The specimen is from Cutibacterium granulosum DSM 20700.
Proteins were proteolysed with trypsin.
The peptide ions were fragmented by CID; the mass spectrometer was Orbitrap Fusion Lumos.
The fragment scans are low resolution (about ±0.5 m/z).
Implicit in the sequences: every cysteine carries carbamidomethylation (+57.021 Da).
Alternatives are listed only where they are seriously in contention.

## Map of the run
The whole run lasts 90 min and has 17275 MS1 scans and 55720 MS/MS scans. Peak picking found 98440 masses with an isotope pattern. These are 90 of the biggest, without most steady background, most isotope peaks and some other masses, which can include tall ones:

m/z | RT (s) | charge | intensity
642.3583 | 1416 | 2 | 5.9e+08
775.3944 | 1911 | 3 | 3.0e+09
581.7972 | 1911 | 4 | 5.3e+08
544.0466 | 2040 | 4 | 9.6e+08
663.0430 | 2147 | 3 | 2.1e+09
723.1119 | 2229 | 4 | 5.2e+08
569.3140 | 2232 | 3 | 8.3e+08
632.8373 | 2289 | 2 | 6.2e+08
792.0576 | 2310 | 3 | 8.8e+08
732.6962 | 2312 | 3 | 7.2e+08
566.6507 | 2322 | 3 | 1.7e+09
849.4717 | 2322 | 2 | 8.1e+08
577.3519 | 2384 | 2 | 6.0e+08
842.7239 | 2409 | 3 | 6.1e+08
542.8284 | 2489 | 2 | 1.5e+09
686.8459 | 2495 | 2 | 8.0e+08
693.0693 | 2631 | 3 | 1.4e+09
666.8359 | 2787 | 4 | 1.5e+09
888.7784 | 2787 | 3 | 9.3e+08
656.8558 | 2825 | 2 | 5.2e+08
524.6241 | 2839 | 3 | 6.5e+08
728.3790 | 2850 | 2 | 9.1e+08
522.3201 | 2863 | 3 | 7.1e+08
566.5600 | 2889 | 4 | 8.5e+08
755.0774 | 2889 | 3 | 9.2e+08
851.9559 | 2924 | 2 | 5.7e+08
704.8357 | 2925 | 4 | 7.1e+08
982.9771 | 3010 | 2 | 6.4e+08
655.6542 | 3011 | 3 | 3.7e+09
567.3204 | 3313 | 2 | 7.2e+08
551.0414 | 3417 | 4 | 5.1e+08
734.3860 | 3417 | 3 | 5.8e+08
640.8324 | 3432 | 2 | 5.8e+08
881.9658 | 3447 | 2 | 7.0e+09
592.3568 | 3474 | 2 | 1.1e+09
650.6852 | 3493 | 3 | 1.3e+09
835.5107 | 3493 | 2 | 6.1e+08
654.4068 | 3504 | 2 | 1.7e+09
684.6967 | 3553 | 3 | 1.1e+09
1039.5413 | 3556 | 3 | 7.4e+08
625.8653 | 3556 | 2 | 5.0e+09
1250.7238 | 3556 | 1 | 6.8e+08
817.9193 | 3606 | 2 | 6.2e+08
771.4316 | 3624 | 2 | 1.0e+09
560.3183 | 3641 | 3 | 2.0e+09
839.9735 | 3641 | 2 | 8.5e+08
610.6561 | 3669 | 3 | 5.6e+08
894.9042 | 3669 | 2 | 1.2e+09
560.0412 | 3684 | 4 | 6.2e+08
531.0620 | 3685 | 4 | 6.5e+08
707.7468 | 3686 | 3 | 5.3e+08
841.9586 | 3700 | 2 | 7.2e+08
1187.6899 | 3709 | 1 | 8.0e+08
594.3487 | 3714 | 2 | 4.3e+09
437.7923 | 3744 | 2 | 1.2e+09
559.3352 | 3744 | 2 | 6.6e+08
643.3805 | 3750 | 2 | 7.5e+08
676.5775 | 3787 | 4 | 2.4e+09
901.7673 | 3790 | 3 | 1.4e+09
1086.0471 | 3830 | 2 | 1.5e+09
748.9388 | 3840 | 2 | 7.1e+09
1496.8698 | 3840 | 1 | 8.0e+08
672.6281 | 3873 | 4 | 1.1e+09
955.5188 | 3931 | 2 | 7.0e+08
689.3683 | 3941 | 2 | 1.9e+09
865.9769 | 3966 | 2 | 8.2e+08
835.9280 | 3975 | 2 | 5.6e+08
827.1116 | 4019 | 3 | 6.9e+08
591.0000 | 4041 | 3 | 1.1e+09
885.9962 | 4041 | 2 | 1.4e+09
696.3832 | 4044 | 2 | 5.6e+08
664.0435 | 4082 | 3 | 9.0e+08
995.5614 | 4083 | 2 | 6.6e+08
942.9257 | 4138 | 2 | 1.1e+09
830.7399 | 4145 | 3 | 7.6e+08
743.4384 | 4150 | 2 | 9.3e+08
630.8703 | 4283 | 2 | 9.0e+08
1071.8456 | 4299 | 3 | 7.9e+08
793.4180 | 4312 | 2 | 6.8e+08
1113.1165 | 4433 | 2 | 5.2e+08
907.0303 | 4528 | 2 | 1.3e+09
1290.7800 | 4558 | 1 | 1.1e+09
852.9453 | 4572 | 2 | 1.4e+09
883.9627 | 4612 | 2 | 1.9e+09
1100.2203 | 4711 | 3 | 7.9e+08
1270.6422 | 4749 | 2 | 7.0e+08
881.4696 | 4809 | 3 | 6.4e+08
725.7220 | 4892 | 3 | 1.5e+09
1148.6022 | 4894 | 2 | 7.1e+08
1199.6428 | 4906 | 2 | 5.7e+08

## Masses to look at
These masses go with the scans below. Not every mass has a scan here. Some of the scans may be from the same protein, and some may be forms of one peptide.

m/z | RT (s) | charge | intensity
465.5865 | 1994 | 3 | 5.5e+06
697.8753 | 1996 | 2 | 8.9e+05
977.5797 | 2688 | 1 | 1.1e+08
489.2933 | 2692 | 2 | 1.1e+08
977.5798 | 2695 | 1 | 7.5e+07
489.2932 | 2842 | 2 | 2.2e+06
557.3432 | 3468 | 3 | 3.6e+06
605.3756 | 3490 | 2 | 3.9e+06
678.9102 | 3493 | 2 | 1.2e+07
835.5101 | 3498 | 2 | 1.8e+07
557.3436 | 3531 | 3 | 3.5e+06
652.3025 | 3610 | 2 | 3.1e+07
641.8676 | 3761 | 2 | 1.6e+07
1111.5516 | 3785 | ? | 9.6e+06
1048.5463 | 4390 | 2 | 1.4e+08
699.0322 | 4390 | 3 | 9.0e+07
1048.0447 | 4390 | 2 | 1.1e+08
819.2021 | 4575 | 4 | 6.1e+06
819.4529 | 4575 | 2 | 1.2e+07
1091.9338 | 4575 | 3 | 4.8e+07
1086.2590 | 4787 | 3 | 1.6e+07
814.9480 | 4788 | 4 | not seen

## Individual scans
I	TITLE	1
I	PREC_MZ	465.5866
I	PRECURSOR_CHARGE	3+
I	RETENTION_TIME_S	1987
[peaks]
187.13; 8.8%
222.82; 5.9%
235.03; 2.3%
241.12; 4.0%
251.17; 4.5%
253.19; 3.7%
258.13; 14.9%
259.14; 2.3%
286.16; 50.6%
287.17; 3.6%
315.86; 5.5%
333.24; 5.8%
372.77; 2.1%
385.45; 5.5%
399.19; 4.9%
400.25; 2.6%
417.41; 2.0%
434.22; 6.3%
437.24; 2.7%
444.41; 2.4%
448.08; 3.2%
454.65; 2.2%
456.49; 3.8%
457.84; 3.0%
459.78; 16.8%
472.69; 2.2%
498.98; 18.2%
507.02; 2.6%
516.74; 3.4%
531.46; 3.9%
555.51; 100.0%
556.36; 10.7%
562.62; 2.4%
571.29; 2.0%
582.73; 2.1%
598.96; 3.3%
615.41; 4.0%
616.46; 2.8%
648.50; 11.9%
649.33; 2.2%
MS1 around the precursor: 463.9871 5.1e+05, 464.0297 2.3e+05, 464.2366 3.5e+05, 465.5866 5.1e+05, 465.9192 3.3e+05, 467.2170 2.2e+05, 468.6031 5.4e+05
Leading candidate: VWIYKGDVTGTR
Estimated confidence: secure
Matched peaks: 555.51 y10^2+ | 286.16 b2 | 498.98 y9^2+ | 459.78 prec-H2O^3+ | 258.13 a2 or y2-H2O | 648.50 y11^2+ | 434.22 y4 | 333.24 y3 | 399.19 b3

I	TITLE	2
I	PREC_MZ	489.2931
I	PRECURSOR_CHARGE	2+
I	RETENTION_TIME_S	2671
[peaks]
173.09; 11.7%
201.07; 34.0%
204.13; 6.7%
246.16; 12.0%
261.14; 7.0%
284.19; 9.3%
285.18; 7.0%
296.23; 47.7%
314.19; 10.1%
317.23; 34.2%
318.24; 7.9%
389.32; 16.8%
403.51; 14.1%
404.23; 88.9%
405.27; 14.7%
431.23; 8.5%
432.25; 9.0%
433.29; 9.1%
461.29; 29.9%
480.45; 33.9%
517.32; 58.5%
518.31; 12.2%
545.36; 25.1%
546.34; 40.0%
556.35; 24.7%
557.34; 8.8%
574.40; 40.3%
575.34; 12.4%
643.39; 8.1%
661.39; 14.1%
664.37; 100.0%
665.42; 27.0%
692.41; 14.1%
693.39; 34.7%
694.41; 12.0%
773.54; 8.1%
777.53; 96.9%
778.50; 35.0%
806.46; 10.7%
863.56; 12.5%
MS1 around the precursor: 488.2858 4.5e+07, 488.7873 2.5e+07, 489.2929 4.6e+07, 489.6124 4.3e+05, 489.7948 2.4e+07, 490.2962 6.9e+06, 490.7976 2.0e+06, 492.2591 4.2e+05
Leading candidate: VTIFLSAAR
Estimated confidence: secure
Matched peaks: 664.37 y6 | 777.53 y7 | 404.23 y4 | 517.32 y5 | 296.23 b3-H2O | 574.40 b5 | 778.50 y7 isotope | 317.23 y3 | 201.07 b2 | 480.45 prec-H2O^2+ | 461.29 b4 | 665.42 y6 isotope | 556.35 b5-H2O | 389.32 y7^2+ | 405.27 y4 isotope | 661.39 b6 | 575.34 b5 isotope | 518.31 y5 isotope | 246.16 y2 | 173.09 a2 | 314.19 b3 | 433.29 a4 | 557.34 b5-H2O isotope | 643.39 b6-H2O

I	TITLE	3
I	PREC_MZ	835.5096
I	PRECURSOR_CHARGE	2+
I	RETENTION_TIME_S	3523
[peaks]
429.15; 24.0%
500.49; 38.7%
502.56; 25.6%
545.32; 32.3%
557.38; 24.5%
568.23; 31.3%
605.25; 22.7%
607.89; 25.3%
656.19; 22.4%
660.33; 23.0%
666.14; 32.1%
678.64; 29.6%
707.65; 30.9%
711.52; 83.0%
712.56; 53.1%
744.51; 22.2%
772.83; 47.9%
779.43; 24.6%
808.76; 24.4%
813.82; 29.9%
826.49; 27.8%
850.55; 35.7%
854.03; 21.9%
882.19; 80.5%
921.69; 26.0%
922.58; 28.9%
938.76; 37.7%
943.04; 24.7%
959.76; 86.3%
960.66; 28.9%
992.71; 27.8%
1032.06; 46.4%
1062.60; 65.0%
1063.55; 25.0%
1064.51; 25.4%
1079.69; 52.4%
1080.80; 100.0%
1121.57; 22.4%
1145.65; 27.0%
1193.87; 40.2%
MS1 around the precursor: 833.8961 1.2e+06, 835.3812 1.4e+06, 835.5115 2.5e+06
Leading candidate: VTIFLSAARPGIVIGR
Estimated confidence: probable
Matched peaks: 959.76 b9 | 711.52 y7 | 938.76 y9 | 960.66 b9 isotope | 992.71 y10-NH3 | 826.49 prec-H2O^2+ | 921.69 y9-NH3 | 557.38 y5

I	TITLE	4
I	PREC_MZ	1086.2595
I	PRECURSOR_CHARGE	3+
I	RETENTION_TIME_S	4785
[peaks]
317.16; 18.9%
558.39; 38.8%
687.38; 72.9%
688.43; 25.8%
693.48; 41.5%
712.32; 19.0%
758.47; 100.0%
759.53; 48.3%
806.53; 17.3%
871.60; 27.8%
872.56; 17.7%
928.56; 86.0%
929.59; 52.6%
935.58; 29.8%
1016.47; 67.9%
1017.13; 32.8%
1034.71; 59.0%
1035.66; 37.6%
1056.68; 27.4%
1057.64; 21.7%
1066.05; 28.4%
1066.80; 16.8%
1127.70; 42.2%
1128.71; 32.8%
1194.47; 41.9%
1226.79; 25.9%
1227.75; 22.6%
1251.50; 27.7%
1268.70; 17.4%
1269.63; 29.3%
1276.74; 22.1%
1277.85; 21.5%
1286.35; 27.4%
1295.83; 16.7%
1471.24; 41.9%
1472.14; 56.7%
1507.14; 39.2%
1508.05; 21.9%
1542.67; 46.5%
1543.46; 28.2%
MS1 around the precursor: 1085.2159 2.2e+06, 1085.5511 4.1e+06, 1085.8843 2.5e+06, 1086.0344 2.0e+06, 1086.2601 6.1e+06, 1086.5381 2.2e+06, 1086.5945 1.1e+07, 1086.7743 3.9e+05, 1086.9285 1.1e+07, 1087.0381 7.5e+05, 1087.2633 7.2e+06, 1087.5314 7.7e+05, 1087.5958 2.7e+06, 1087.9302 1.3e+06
Leading candidate: [-17.0265]-QIQLNILEVKNPETDAQLVAQGIAEQLAAR
Estimated confidence: probable
Matched peaks: 758.47 y7 | 928.56 y9 | 687.38 y6 | 1016.47 b18^2+ | 1034.71 b9 | 929.59 y9 isotope | 759.53 y7 isotope | 1127.70 y11 | 1471.24 b27^2+ | 693.48 b6 | 558.39 y5 | 1035.66 b9 isotope | 1128.71 y11 isotope | 935.58 b8 | 1066.05 b19^2+ | 871.60 y8 | 1056.68 y10 | 1226.79 y12 | 688.43 y6 isotope | 1227.75 y12 isotope | 1276.74 b11 | 1057.64 y10 isotope | 1277.85 b11 isotope | 317.16 y3 | 872.56 y8 isotope | 806.53 b7

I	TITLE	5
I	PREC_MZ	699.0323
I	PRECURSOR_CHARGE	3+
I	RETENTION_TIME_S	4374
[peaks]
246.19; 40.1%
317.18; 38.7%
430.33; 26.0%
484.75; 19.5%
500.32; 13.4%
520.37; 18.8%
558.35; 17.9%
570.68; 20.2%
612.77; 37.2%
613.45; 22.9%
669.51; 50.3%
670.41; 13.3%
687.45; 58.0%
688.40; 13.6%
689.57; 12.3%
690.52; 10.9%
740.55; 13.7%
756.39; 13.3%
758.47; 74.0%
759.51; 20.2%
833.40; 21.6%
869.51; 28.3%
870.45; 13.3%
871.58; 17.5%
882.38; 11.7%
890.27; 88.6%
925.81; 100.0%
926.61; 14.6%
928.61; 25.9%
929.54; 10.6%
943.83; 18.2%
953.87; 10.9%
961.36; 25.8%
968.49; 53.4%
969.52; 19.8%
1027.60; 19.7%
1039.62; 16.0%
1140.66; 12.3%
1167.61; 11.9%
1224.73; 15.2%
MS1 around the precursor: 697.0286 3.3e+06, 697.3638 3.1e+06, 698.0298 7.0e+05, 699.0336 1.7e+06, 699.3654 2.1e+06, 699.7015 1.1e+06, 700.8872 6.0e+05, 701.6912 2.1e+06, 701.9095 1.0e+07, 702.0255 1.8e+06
Compared with scan 4, this peptide measures about 1161.68 Da lighter. Shared peaks include scan 4's y3, y5, y6, y7, y8 and y9. Shifted by that mass, divided by the ion's charge: scan 4's b19^2+ to 484.75 (b9^2+ here), b27^2+ to 890.27 (b17^2+ here).
Leading candidate: NPETDAQLVAQGIAEQLAAR
Estimated confidence: secure
Matched peaks: 925.81 b18^2+ | 890.27 b17^2+ | 758.47 y7 | 687.45 y6 | 968.49 b9 | 669.51 b13^2+ | 246.19 y2 | 317.18 y3 | 612.77 b12^2+ | 430.33 y4 | 928.61 y9 | 961.36 b19^2+ | 833.40 b16^2+ | 759.51 y7 isotope | 969.52 b9 isotope | 484.75 b9^2+ | 558.35 y5 | 871.58 y8 | 1039.62 b10 or y10-NH3 | 1224.73 b12 | 740.55 y7-H2O | 688.40 y6 isotope | 756.39 b7 | 1167.61 b11 | 929.54 y9 isotope

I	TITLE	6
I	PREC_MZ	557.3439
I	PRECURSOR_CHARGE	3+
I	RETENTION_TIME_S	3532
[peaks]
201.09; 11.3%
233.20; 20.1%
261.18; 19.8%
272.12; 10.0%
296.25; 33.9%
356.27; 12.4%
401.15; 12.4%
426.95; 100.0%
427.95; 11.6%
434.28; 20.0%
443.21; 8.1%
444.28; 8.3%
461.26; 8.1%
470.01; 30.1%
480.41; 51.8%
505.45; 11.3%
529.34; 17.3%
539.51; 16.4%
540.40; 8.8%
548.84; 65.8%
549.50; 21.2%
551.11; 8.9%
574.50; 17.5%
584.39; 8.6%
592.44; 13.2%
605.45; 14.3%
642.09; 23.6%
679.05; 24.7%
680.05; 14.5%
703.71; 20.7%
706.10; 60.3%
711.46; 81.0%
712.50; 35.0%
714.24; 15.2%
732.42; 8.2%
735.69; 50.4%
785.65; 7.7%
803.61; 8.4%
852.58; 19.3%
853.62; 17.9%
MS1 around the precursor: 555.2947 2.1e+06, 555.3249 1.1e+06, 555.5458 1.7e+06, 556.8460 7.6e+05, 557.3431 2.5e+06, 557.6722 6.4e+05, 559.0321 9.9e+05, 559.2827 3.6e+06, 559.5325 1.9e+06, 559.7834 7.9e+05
Relative to scan 2, this peptide measures about 692.44 Da heavier. Recurring here: scan 2's b2, b4 and b5. Shifted by that mass, divided by the ion's charge: that scan's y7^2+ to 735.69 (y14^2+ here).
Leading candidate: VTIFLSAARPGIVIGR
Estimated confidence: secure
Matched peaks: 711.46 y7 | 548.84 y11^2+ | 480.41 b9^2+ | 735.69 y14^2+ | 712.50 y7 isotope | 296.25 b3-H2O | 470.01 y9^2+ | 679.05 y13^2+ | 434.28 y8^2+ | 574.50 b5 | 356.27 y7^2+ | 505.45 y10^2+ | 201.09 b2 | 803.61 b8 | 444.28 y4 | 732.42 b7 | 461.26 b4 | 443.21 b4-H2O | 785.65 b8-H2O

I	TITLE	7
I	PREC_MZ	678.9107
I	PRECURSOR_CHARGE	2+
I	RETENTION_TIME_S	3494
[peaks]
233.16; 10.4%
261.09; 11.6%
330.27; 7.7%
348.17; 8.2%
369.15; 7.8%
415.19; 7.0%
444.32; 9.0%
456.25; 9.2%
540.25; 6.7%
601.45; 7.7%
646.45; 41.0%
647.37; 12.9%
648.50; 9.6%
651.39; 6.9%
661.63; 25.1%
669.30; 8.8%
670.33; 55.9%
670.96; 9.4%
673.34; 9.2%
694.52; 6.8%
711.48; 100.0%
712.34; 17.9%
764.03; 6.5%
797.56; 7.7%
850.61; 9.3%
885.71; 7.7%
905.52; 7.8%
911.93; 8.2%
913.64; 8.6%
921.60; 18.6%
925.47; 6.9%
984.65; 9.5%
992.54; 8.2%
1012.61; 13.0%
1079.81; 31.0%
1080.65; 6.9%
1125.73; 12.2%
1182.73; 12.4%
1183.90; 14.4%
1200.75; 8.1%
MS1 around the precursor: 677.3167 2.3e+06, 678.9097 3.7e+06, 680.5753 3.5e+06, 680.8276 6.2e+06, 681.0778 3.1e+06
Against scan 6, this peptide measures about 313.20 Da lighter. The peaks in common include scan 6's y4 and y7. Moved by the same mass: scan 6's b5 to 261.09 (b2 here).
Leading candidate: FLSAARPGIVIGR
Estimated confidence: secure
Matched peaks: 711.48 y7 | 670.33 prec-H2O^2+ | 646.45 b6 | 921.60 y9-NH3 | 712.34 y7 isotope | 1012.61 b10 | 647.37 b6 isotope | 1182.73 b12 | 1125.73 b11 | 261.09 b2 | 233.16 a2 | 984.65 a10 | 850.61 y8-NH3 | 444.32 y4 | 913.64 b9 | 992.54 y10-NH3 | 348.17 b3 | 885.71 a9 | 330.27 b3-H2O | 694.52 y7-NH3

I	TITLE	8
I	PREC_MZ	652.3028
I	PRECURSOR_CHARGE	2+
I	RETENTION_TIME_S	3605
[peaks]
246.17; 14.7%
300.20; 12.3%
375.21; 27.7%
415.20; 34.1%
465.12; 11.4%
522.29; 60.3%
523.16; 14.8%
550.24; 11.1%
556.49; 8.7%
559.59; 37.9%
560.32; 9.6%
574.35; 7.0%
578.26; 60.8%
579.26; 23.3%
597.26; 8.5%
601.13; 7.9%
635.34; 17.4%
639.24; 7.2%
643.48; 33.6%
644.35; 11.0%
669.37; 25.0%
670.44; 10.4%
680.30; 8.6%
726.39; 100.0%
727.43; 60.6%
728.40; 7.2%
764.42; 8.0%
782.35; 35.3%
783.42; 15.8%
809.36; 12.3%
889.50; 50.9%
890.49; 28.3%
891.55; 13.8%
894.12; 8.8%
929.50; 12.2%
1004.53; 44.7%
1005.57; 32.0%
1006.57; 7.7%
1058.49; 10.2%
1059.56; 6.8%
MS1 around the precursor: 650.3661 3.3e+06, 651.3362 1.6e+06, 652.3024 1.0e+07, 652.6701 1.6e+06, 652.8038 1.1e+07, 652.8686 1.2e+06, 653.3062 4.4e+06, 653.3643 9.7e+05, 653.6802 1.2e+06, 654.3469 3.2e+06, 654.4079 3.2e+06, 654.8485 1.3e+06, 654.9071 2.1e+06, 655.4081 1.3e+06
Leading candidate: ADIDYGFFEAR
Estimated confidence: secure
Matched peaks: 726.39 y6 | 578.26 b5 | 727.43 y6 isotope | 522.29 y4 | 889.50 y7 | 1004.53 y8 | 559.59 y9^2+ | 782.35 b7 | 415.20 b4 | 643.48 prec-H2O^2+ | 1005.57 y8 isotope | 890.49 y7 isotope | 375.21 y3 | 669.37 y5 | 579.26 b5 isotope | 635.34 b6 | 783.42 b7 isotope | 523.16 y4 isotope | 246.17 y2 | 300.20 b3 | 929.50 b8 | 550.24 a5 or y9-H2O^2+ | 670.44 y5 isotope | 1058.49 b9 | 560.32 b5-H2O | 764.42 b7-H2O | 1059.56 b9 isotope

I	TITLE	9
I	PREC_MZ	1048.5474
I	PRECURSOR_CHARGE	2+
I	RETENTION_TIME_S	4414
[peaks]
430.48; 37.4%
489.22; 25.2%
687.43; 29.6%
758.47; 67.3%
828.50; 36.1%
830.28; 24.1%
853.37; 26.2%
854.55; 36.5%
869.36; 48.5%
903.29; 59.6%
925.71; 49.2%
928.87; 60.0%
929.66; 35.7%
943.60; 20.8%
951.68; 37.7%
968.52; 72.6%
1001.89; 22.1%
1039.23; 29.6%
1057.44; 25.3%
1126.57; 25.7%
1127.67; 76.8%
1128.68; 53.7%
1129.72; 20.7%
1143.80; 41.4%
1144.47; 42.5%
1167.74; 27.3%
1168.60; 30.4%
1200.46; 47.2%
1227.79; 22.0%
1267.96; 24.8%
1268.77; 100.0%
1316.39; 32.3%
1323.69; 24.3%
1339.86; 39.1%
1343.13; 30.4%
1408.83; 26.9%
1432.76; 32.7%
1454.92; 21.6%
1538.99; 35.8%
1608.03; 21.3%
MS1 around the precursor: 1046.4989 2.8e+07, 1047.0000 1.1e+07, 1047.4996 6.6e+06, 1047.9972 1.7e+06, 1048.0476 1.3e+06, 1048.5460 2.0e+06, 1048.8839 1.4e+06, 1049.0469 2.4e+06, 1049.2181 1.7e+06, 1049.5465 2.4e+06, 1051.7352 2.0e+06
Leading candidate: NPETDAQLVAQGIAEQLAAR picked at isotope +1
Estimated confidence: probable
Matched peaks: 1127.67 y11 | 968.52 b9 | 758.47 y7 | 928.87 y9 | 1128.68 y11 isotope | 869.36 b8 | 1339.86 y13 | 430.48 y4 | 1538.99 y15 | 687.43 y6 | 1039.23 prec-H2O^2+ | 1167.74 b11 | 1408.83 b14

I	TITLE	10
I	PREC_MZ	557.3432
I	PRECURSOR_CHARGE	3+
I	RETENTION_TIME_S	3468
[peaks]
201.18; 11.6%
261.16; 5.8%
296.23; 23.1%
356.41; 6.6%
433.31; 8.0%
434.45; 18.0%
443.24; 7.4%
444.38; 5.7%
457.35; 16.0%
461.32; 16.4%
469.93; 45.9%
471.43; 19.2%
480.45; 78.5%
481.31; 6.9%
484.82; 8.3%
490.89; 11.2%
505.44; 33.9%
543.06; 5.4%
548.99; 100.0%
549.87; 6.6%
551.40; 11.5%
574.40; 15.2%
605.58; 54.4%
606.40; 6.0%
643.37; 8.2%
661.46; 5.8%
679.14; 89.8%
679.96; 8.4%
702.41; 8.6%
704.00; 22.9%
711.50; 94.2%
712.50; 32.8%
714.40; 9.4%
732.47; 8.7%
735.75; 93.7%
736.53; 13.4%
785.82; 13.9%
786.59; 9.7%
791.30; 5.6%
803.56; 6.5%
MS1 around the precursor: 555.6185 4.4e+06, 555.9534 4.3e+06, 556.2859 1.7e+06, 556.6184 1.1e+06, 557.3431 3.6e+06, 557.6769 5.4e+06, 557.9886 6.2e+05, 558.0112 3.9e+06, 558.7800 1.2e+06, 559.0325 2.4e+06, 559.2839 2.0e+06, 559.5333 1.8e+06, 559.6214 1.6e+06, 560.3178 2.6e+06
The same precursor as scan 6. The peaks in common include scan 6's y7, y7^2+, y8^2+, y9^2+, y10^2+, y11^2+, y13^2+ and y14^2+.
Leading candidate: VTIFLSAARPGIVIGR
Estimated confidence: secure
Matched peaks: 548.99 y11^2+ | 711.50 y7 | 735.75 y14^2+ | 679.14 y13^2+ | 480.45 b9^2+ | 605.58 y12^2+ | 469.93 y9^2+ | 505.44 y10^2+ | 712.50 y7 isotope | 296.23 b3-H2O | 471.43 b9-H2O^2+ | 434.45 y8^2+ | 461.32 b4 | 574.40 b5 | 785.82 y15^2+ | 201.18 b2 | 551.40 prec-H2O^3+ | 490.89 y14^3+ | 714.40 b7-H2O | 732.47 b7 | 643.37 b6-H2O | 433.31 a4 | 443.24 b4-H2O | 356.41 y7^2+ | 803.56 b8 | 661.46 b6

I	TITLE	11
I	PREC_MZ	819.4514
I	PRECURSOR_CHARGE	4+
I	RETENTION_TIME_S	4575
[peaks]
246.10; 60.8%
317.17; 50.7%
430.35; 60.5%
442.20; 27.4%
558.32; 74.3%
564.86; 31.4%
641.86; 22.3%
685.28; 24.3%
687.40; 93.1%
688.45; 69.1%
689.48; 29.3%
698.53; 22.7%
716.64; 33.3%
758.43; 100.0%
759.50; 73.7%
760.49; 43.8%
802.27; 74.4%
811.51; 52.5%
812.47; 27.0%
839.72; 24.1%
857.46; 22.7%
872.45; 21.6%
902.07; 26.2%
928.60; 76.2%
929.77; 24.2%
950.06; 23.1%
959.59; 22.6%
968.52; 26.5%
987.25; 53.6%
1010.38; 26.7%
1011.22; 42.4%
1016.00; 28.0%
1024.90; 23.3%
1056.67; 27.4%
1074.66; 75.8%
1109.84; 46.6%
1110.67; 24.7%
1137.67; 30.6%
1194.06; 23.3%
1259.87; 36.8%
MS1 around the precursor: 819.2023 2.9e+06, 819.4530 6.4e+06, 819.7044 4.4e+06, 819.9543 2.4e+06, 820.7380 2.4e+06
Leading candidate: QIQLNILEVKN[+0.9840]PETDAQLVAQGIAEQLAAR
Estimated confidence: outside chance
Lower-ranked matches: QIQLN[+0.9840]ILEVKNPETDAQLVAQGIAEQLAAR (outside chance); QIQ[+0.9840]LNILEVKNPETDAQLVAQGIAEQLAAR (outside chance); QIQLNILEVKNPETDAQ[+0.9840]LVAQGIAEQLAAR (outside chance)
The peaks do not settle the modification site.
Matched peaks for the first candidate: 758.43 y7 | 687.40 y6 | 928.60 y9 | 1074.66 b19^2+ | 558.32 y5 | 246.10 y2 | 430.35 y4 | 811.51 b14^2+ | 317.17 y3 | 1016.00 b18-H2O^2+ | 1056.67 y10 | 968.52 b17^2+ | 929.77 y9 isotope | 1194.06 b22-H2O^2+ or b22-NH3^2+ | 1024.90 b18^2+ | 959.59 b17-H2O^2+

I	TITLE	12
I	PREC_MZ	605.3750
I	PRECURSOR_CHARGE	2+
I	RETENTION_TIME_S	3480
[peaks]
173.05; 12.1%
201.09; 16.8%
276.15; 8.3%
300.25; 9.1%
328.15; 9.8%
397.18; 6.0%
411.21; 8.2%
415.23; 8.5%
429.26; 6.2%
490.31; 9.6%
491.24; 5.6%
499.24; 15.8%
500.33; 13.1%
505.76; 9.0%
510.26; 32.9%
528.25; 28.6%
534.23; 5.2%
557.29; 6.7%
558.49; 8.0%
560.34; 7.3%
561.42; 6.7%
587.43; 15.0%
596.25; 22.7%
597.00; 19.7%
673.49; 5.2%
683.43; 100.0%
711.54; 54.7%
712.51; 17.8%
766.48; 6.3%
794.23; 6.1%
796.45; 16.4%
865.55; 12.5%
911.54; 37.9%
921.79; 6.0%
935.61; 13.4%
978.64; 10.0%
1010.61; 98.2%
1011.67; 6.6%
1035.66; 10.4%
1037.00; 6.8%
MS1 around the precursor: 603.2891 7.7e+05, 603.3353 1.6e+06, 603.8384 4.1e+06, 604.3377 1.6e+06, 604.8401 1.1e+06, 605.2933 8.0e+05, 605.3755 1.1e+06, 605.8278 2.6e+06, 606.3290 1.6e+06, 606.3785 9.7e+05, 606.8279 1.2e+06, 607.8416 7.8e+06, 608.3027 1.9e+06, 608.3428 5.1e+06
Against scan 7, this peptide measures about 147.07 Da lighter. Shared peaks include scan 7's y7. Shifted by that mass: that scan's b3 to 201.09 (b2 here), b6 to 499.24 (b5 here), b9 to 766.48 (b8 here), b10 to 865.55 (b9 here), b11 to 978.64 (b10 here).
Leading candidate: LSAARPGIVIGR
Estimated confidence: secure
Matched peaks: 711.54 y7 | 712.51 y7 isotope | 201.09 b2 | 499.24 b5 | 865.55 b9 | 173.05 a2 | 1035.66 b11 | 978.64 b10 | 328.15 y3-NH3 | 505.76 y10^2+ | 557.29 y5 | 766.48 b8

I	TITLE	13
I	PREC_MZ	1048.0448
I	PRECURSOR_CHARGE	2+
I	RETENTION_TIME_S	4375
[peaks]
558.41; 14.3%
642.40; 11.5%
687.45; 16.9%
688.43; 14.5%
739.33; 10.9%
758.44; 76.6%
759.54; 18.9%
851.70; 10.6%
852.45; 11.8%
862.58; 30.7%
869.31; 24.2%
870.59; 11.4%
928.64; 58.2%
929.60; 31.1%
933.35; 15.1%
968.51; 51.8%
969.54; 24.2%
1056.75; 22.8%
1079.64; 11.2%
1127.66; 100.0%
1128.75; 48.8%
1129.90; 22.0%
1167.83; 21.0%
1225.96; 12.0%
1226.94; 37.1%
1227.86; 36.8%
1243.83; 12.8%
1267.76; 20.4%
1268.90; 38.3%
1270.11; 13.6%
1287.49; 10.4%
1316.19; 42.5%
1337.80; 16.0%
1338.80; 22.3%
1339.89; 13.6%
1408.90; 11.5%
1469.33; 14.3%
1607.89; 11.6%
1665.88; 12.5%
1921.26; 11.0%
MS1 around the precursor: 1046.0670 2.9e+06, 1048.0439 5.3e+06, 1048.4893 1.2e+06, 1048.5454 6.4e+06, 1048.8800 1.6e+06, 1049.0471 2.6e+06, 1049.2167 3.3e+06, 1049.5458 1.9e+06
The same neutral mass as scan 5, at another charge and at about the same time. The peaks in common include that scan's b9, b11, y5, y6, y7 and y9.
Leading candidate: NPETDAQLVAQGIAEQLAAR
Estimated confidence: secure
Matched peaks: 1127.66 y11 | 758.44 y7 | 928.64 y9 | 968.51 b9 | 1128.75 y11 isotope | 1226.94 y12 | 929.60 y9 isotope | 869.31 b8 or y17-H2O^2+ | 969.54 b9 isotope | 1056.75 y10 | 1167.83 b11 | 759.54 y7 isotope | 687.45 y6 | 1337.80 b13 | 558.41 y5 | 1665.88 b16 | 852.45 b8-NH3 | 1408.90 b14 | 1921.26 b19 | 739.33 b7-NH3

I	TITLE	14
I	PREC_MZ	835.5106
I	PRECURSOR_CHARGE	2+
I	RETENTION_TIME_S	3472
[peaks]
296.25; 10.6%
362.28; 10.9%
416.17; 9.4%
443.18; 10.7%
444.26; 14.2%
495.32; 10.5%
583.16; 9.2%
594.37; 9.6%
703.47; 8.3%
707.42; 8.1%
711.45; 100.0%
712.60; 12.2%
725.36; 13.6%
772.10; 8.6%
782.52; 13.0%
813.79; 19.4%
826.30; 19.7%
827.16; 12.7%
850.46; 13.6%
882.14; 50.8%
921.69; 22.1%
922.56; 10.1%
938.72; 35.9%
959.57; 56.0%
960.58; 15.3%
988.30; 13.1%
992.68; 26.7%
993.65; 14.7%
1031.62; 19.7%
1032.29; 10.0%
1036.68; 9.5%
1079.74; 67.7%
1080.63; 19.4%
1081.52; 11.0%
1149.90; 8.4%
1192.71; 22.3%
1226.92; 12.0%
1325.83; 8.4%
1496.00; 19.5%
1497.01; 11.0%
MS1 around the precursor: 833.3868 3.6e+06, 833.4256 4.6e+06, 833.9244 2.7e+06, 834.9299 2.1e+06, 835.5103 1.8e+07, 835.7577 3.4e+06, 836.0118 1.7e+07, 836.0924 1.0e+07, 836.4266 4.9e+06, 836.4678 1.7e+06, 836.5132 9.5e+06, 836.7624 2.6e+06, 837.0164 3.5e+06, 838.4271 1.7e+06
Same precursor as scan 3. Shared peaks include scan 3's b9, y7 and y9.
Leading candidate: VTIFLSAARPGIVIGR
Estimated confidence: probable
Matched peaks: 711.45 y7 | 1079.74 y11-NH3 | 959.57 b9 | 938.72 y9 | 992.68 y10-NH3 | 1192.71 y12-NH3 | 921.69 y9-NH3 | 826.30 prec-H2O^2+ | 1496.00 b15 | 1080.63 y11-NH3 isotope | 960.58 b9 isotope | 993.65 y10-NH3 isotope | 444.26 y4 | 712.60 y7 isotope | 1226.92 b12 | 1497.01 b15 isotope | 443.18 b4-H2O | 296.25 b3-H2O | 922.56 y9-NH3 isotope | 1325.83 b13

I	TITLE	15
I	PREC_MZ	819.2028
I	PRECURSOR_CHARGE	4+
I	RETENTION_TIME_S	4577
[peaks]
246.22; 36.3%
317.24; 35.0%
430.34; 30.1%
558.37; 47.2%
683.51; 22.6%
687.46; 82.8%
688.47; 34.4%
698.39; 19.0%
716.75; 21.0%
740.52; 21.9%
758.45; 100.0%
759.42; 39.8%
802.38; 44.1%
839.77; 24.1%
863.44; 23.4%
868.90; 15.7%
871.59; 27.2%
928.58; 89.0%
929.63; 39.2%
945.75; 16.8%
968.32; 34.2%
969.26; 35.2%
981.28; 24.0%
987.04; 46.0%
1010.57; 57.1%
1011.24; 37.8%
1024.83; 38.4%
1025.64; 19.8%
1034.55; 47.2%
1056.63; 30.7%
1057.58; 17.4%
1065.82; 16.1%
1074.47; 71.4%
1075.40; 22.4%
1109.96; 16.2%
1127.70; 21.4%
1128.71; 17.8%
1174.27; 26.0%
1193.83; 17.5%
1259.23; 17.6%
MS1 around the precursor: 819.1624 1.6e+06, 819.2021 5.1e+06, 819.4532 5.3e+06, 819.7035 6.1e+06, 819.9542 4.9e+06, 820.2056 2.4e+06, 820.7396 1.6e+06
Relative to scan 4, the neutral mass is about 17.03 Da heavier. Recurring here: scan 4's y3, y5, y6, y7, y8, y9, y10 and y11. Moved by the same mass, divided by the ion's charge: scan 4's b18^2+ to 1024.83, b19^2+ to 1074.47.
Leading candidate: QIQLNILEVKNPETDAQLVAQGIAEQLAAR
Estimated confidence: secure
Matched peaks: 758.45 y7 | 928.58 y9 | 687.46 y6 | 1074.47 b19^2+ | 558.37 y5 | 759.42 y7 isotope | 929.63 y9 isotope | 1024.83 b18^2+ | 246.22 y2 | 969.26 y27^3+ | 317.24 y3 | 688.47 y6 isotope | 968.32 b17^2+ | 1056.63 y10 | 430.34 y4 | 871.59 y8 | 740.52 y7-H2O | 1127.70 y11 | 1128.71 y11 isotope | 1057.58 y10 isotope | 1109.96 b20^2+ | 868.90 b15^2+ or y17-H2O^2+

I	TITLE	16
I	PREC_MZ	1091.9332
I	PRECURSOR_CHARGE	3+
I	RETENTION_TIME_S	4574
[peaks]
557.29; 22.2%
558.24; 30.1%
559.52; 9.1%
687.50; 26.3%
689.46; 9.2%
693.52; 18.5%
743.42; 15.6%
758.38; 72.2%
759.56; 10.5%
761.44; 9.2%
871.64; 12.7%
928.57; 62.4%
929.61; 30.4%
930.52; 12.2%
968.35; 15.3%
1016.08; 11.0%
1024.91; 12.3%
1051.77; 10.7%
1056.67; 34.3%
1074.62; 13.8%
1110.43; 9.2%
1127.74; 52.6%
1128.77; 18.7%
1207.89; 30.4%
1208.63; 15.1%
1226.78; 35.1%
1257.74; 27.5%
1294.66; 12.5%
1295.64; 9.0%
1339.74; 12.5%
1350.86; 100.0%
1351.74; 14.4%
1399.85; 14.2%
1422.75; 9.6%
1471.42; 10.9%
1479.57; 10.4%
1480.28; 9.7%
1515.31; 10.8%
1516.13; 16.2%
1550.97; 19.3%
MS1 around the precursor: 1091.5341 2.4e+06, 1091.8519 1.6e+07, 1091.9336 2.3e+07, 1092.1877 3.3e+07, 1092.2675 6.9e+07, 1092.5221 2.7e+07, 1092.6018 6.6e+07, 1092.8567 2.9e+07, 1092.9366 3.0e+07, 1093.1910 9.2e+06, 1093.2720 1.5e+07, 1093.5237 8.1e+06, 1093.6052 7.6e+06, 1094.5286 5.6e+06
The same neutral mass as scan 15, at another charge and at about the same time. Shared peaks include that scan's b18^2+, y5, y6, y7, y8, y9, y10 and y11.
Leading candidate: QIQLNILEVKNPETDAQLVAQGIAEQLAAR
Estimated confidence: probable
Matched peaks: 758.38 y7 | 928.57 y9 | 1127.74 y11 | 1226.78 y12 | 1056.67 y10 | 929.61 y9 isotope | 558.24 y5 | 687.50 y6 | 1128.77 y11 isotope | 693.52 b6-NH3 | 968.35 b17^2+ | 871.64 y8 | 1294.66 b24^2+ | 1024.91 b18^2+ | 1515.31 b28^2+ | 1051.77 b9 | 759.56 y7 isotope | 1479.57 b27^2+ | 1422.75 b26^2+

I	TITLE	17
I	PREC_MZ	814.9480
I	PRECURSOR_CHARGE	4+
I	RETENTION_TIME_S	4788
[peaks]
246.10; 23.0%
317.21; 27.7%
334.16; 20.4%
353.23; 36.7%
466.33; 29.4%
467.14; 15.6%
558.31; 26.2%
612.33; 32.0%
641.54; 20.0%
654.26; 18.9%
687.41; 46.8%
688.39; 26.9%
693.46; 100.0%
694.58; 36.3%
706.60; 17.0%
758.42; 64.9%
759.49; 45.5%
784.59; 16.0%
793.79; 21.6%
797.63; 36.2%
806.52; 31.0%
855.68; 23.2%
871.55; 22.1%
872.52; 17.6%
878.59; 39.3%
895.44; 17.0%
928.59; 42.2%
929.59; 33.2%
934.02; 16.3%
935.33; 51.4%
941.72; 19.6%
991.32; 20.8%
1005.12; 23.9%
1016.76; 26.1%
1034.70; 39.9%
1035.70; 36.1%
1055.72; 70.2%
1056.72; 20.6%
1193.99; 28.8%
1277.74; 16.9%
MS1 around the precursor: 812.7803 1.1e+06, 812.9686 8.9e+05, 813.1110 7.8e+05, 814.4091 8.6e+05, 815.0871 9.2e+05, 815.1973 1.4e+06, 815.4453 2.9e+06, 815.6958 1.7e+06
Same neutral mass as scan 4, in a different charge state and at about the same time. The peaks in common include scan 4's b7, b9, y3, y5, y6, y7, y8 and y9.
Leading candidate: [-17.0265]-QIQLNILEVKNPETDAQLVAQGIAEQLAAR
Estimated confidence: secure
Matched peaks: 693.46 b6 | 758.42 y7 | 687.41 y6 | 928.59 y9 | 1034.70 b9 | 353.23 b3 | 694.58 b6 isotope | 806.52 b7 | 466.33 b4 | 1193.99 b22^2+ | 317.21 y3 | 688.39 y6 isotope | 558.31 y5 | 855.68 y24^3+ | 246.10 y2 | 871.55 y8 | 991.32 y19^2+ | 895.44 b16^2+

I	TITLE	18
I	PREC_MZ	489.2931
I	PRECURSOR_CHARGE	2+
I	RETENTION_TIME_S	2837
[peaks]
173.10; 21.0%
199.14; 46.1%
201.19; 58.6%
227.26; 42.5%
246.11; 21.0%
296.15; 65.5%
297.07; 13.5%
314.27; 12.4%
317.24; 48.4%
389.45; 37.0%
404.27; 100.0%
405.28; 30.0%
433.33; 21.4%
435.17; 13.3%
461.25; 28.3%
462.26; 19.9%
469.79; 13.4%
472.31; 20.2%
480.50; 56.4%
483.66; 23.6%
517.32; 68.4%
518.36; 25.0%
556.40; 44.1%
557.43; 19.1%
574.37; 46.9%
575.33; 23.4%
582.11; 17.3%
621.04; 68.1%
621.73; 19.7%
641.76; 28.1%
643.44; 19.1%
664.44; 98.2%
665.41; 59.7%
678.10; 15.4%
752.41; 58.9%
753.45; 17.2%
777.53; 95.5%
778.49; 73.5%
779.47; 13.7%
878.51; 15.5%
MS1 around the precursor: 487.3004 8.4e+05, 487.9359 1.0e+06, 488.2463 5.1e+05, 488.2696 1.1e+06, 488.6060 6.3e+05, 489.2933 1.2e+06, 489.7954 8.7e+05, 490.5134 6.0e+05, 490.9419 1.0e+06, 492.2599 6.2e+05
The same precursor as scan 2, but 3 min later. Recurring here: that scan's b5, y2, y3, y4, y5, y6, y7 and y7^2+.
Leading candidate: VTIFLSAAR
Estimated confidence: secure
Matched peaks: 404.27 y4 | 664.44 y6 | 777.53 y7 | 517.32 y5 | 296.15 b3-H2O | 201.19 b2 | 480.50 prec-H2O^2+ | 317.24 y3 | 574.37 b5 | 556.40 b5-H2O | 389.45 y7^2+ | 405.28 y4 isotope | 461.25 b4 | 518.36 y5 isotope | 575.33 b5 isotope | 433.33 a4 | 246.11 y2 | 173.10 a2 | 643.44 b6-H2O | 557.43 b5-H2O isotope | 878.51 y8 | 314.27 b3

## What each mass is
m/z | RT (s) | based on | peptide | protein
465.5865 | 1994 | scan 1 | VWIYKGDVTGTR | rpsC
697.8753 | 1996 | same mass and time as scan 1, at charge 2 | VWIYKGDVTGTR | rpsC
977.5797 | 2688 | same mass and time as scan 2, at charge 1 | VTIFLSAAR | rpsC
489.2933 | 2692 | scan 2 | VTIFLSAAR | rpsC
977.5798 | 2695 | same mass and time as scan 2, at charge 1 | VTIFLSAAR | rpsC
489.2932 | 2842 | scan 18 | VTIFLSAAR | rpsC
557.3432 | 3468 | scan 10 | VTIFLSAARPGIVIGR | rpsC
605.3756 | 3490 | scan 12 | LSAARPGIVIGR | rpsC
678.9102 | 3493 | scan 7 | FLSAARPGIVIGR | rpsC
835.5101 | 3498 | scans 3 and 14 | VTIFLSAARPGIVIGR | rpsC
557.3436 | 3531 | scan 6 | VTIFLSAARPGIVIGR | rpsC
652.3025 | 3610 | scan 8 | ADIDYGFFEAR | rpsC
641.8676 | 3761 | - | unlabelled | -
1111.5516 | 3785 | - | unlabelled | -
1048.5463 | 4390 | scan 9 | NPETDAQLVAQGIAEQLAAR picked at isotope +1 | rpsC
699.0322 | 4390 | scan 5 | NPETDAQLVAQGIAEQLAAR | rpsC
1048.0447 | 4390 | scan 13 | NPETDAQLVAQGIAEQLAAR | rpsC
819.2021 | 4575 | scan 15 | QIQLNILEVKNPETDAQLVAQGIAEQLAAR | rpsC
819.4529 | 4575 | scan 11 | QIQLNILEVKN[+0.9840]PETDAQLVAQGIAEQLAAR (only a guess) | rpsC, if the peptide is right
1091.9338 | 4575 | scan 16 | QIQLNILEVKNPETDAQLVAQGIAEQLAAR | rpsC
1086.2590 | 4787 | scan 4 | [-17.0265]-QIQLNILEVKNPETDAQLVAQGIAEQLAAR | rpsC
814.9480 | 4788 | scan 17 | [-17.0265]-QIQLNILEVKNPETDAQLVAQGIAEQLAAR | rpsC

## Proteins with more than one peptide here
- Scans 1, 2, 3, 4, 5, 6, 7, 8, 9, 10, 12, 13, 14, 15, 16, 17 and 18: 8 peptides of Small ribosomal subunit protein uS3 (rpsC, U1F7X7). These scans cover residues 63-78, 97-126, 179-189 and 199-210 of its 272 residues. Scan 11 may belong here too.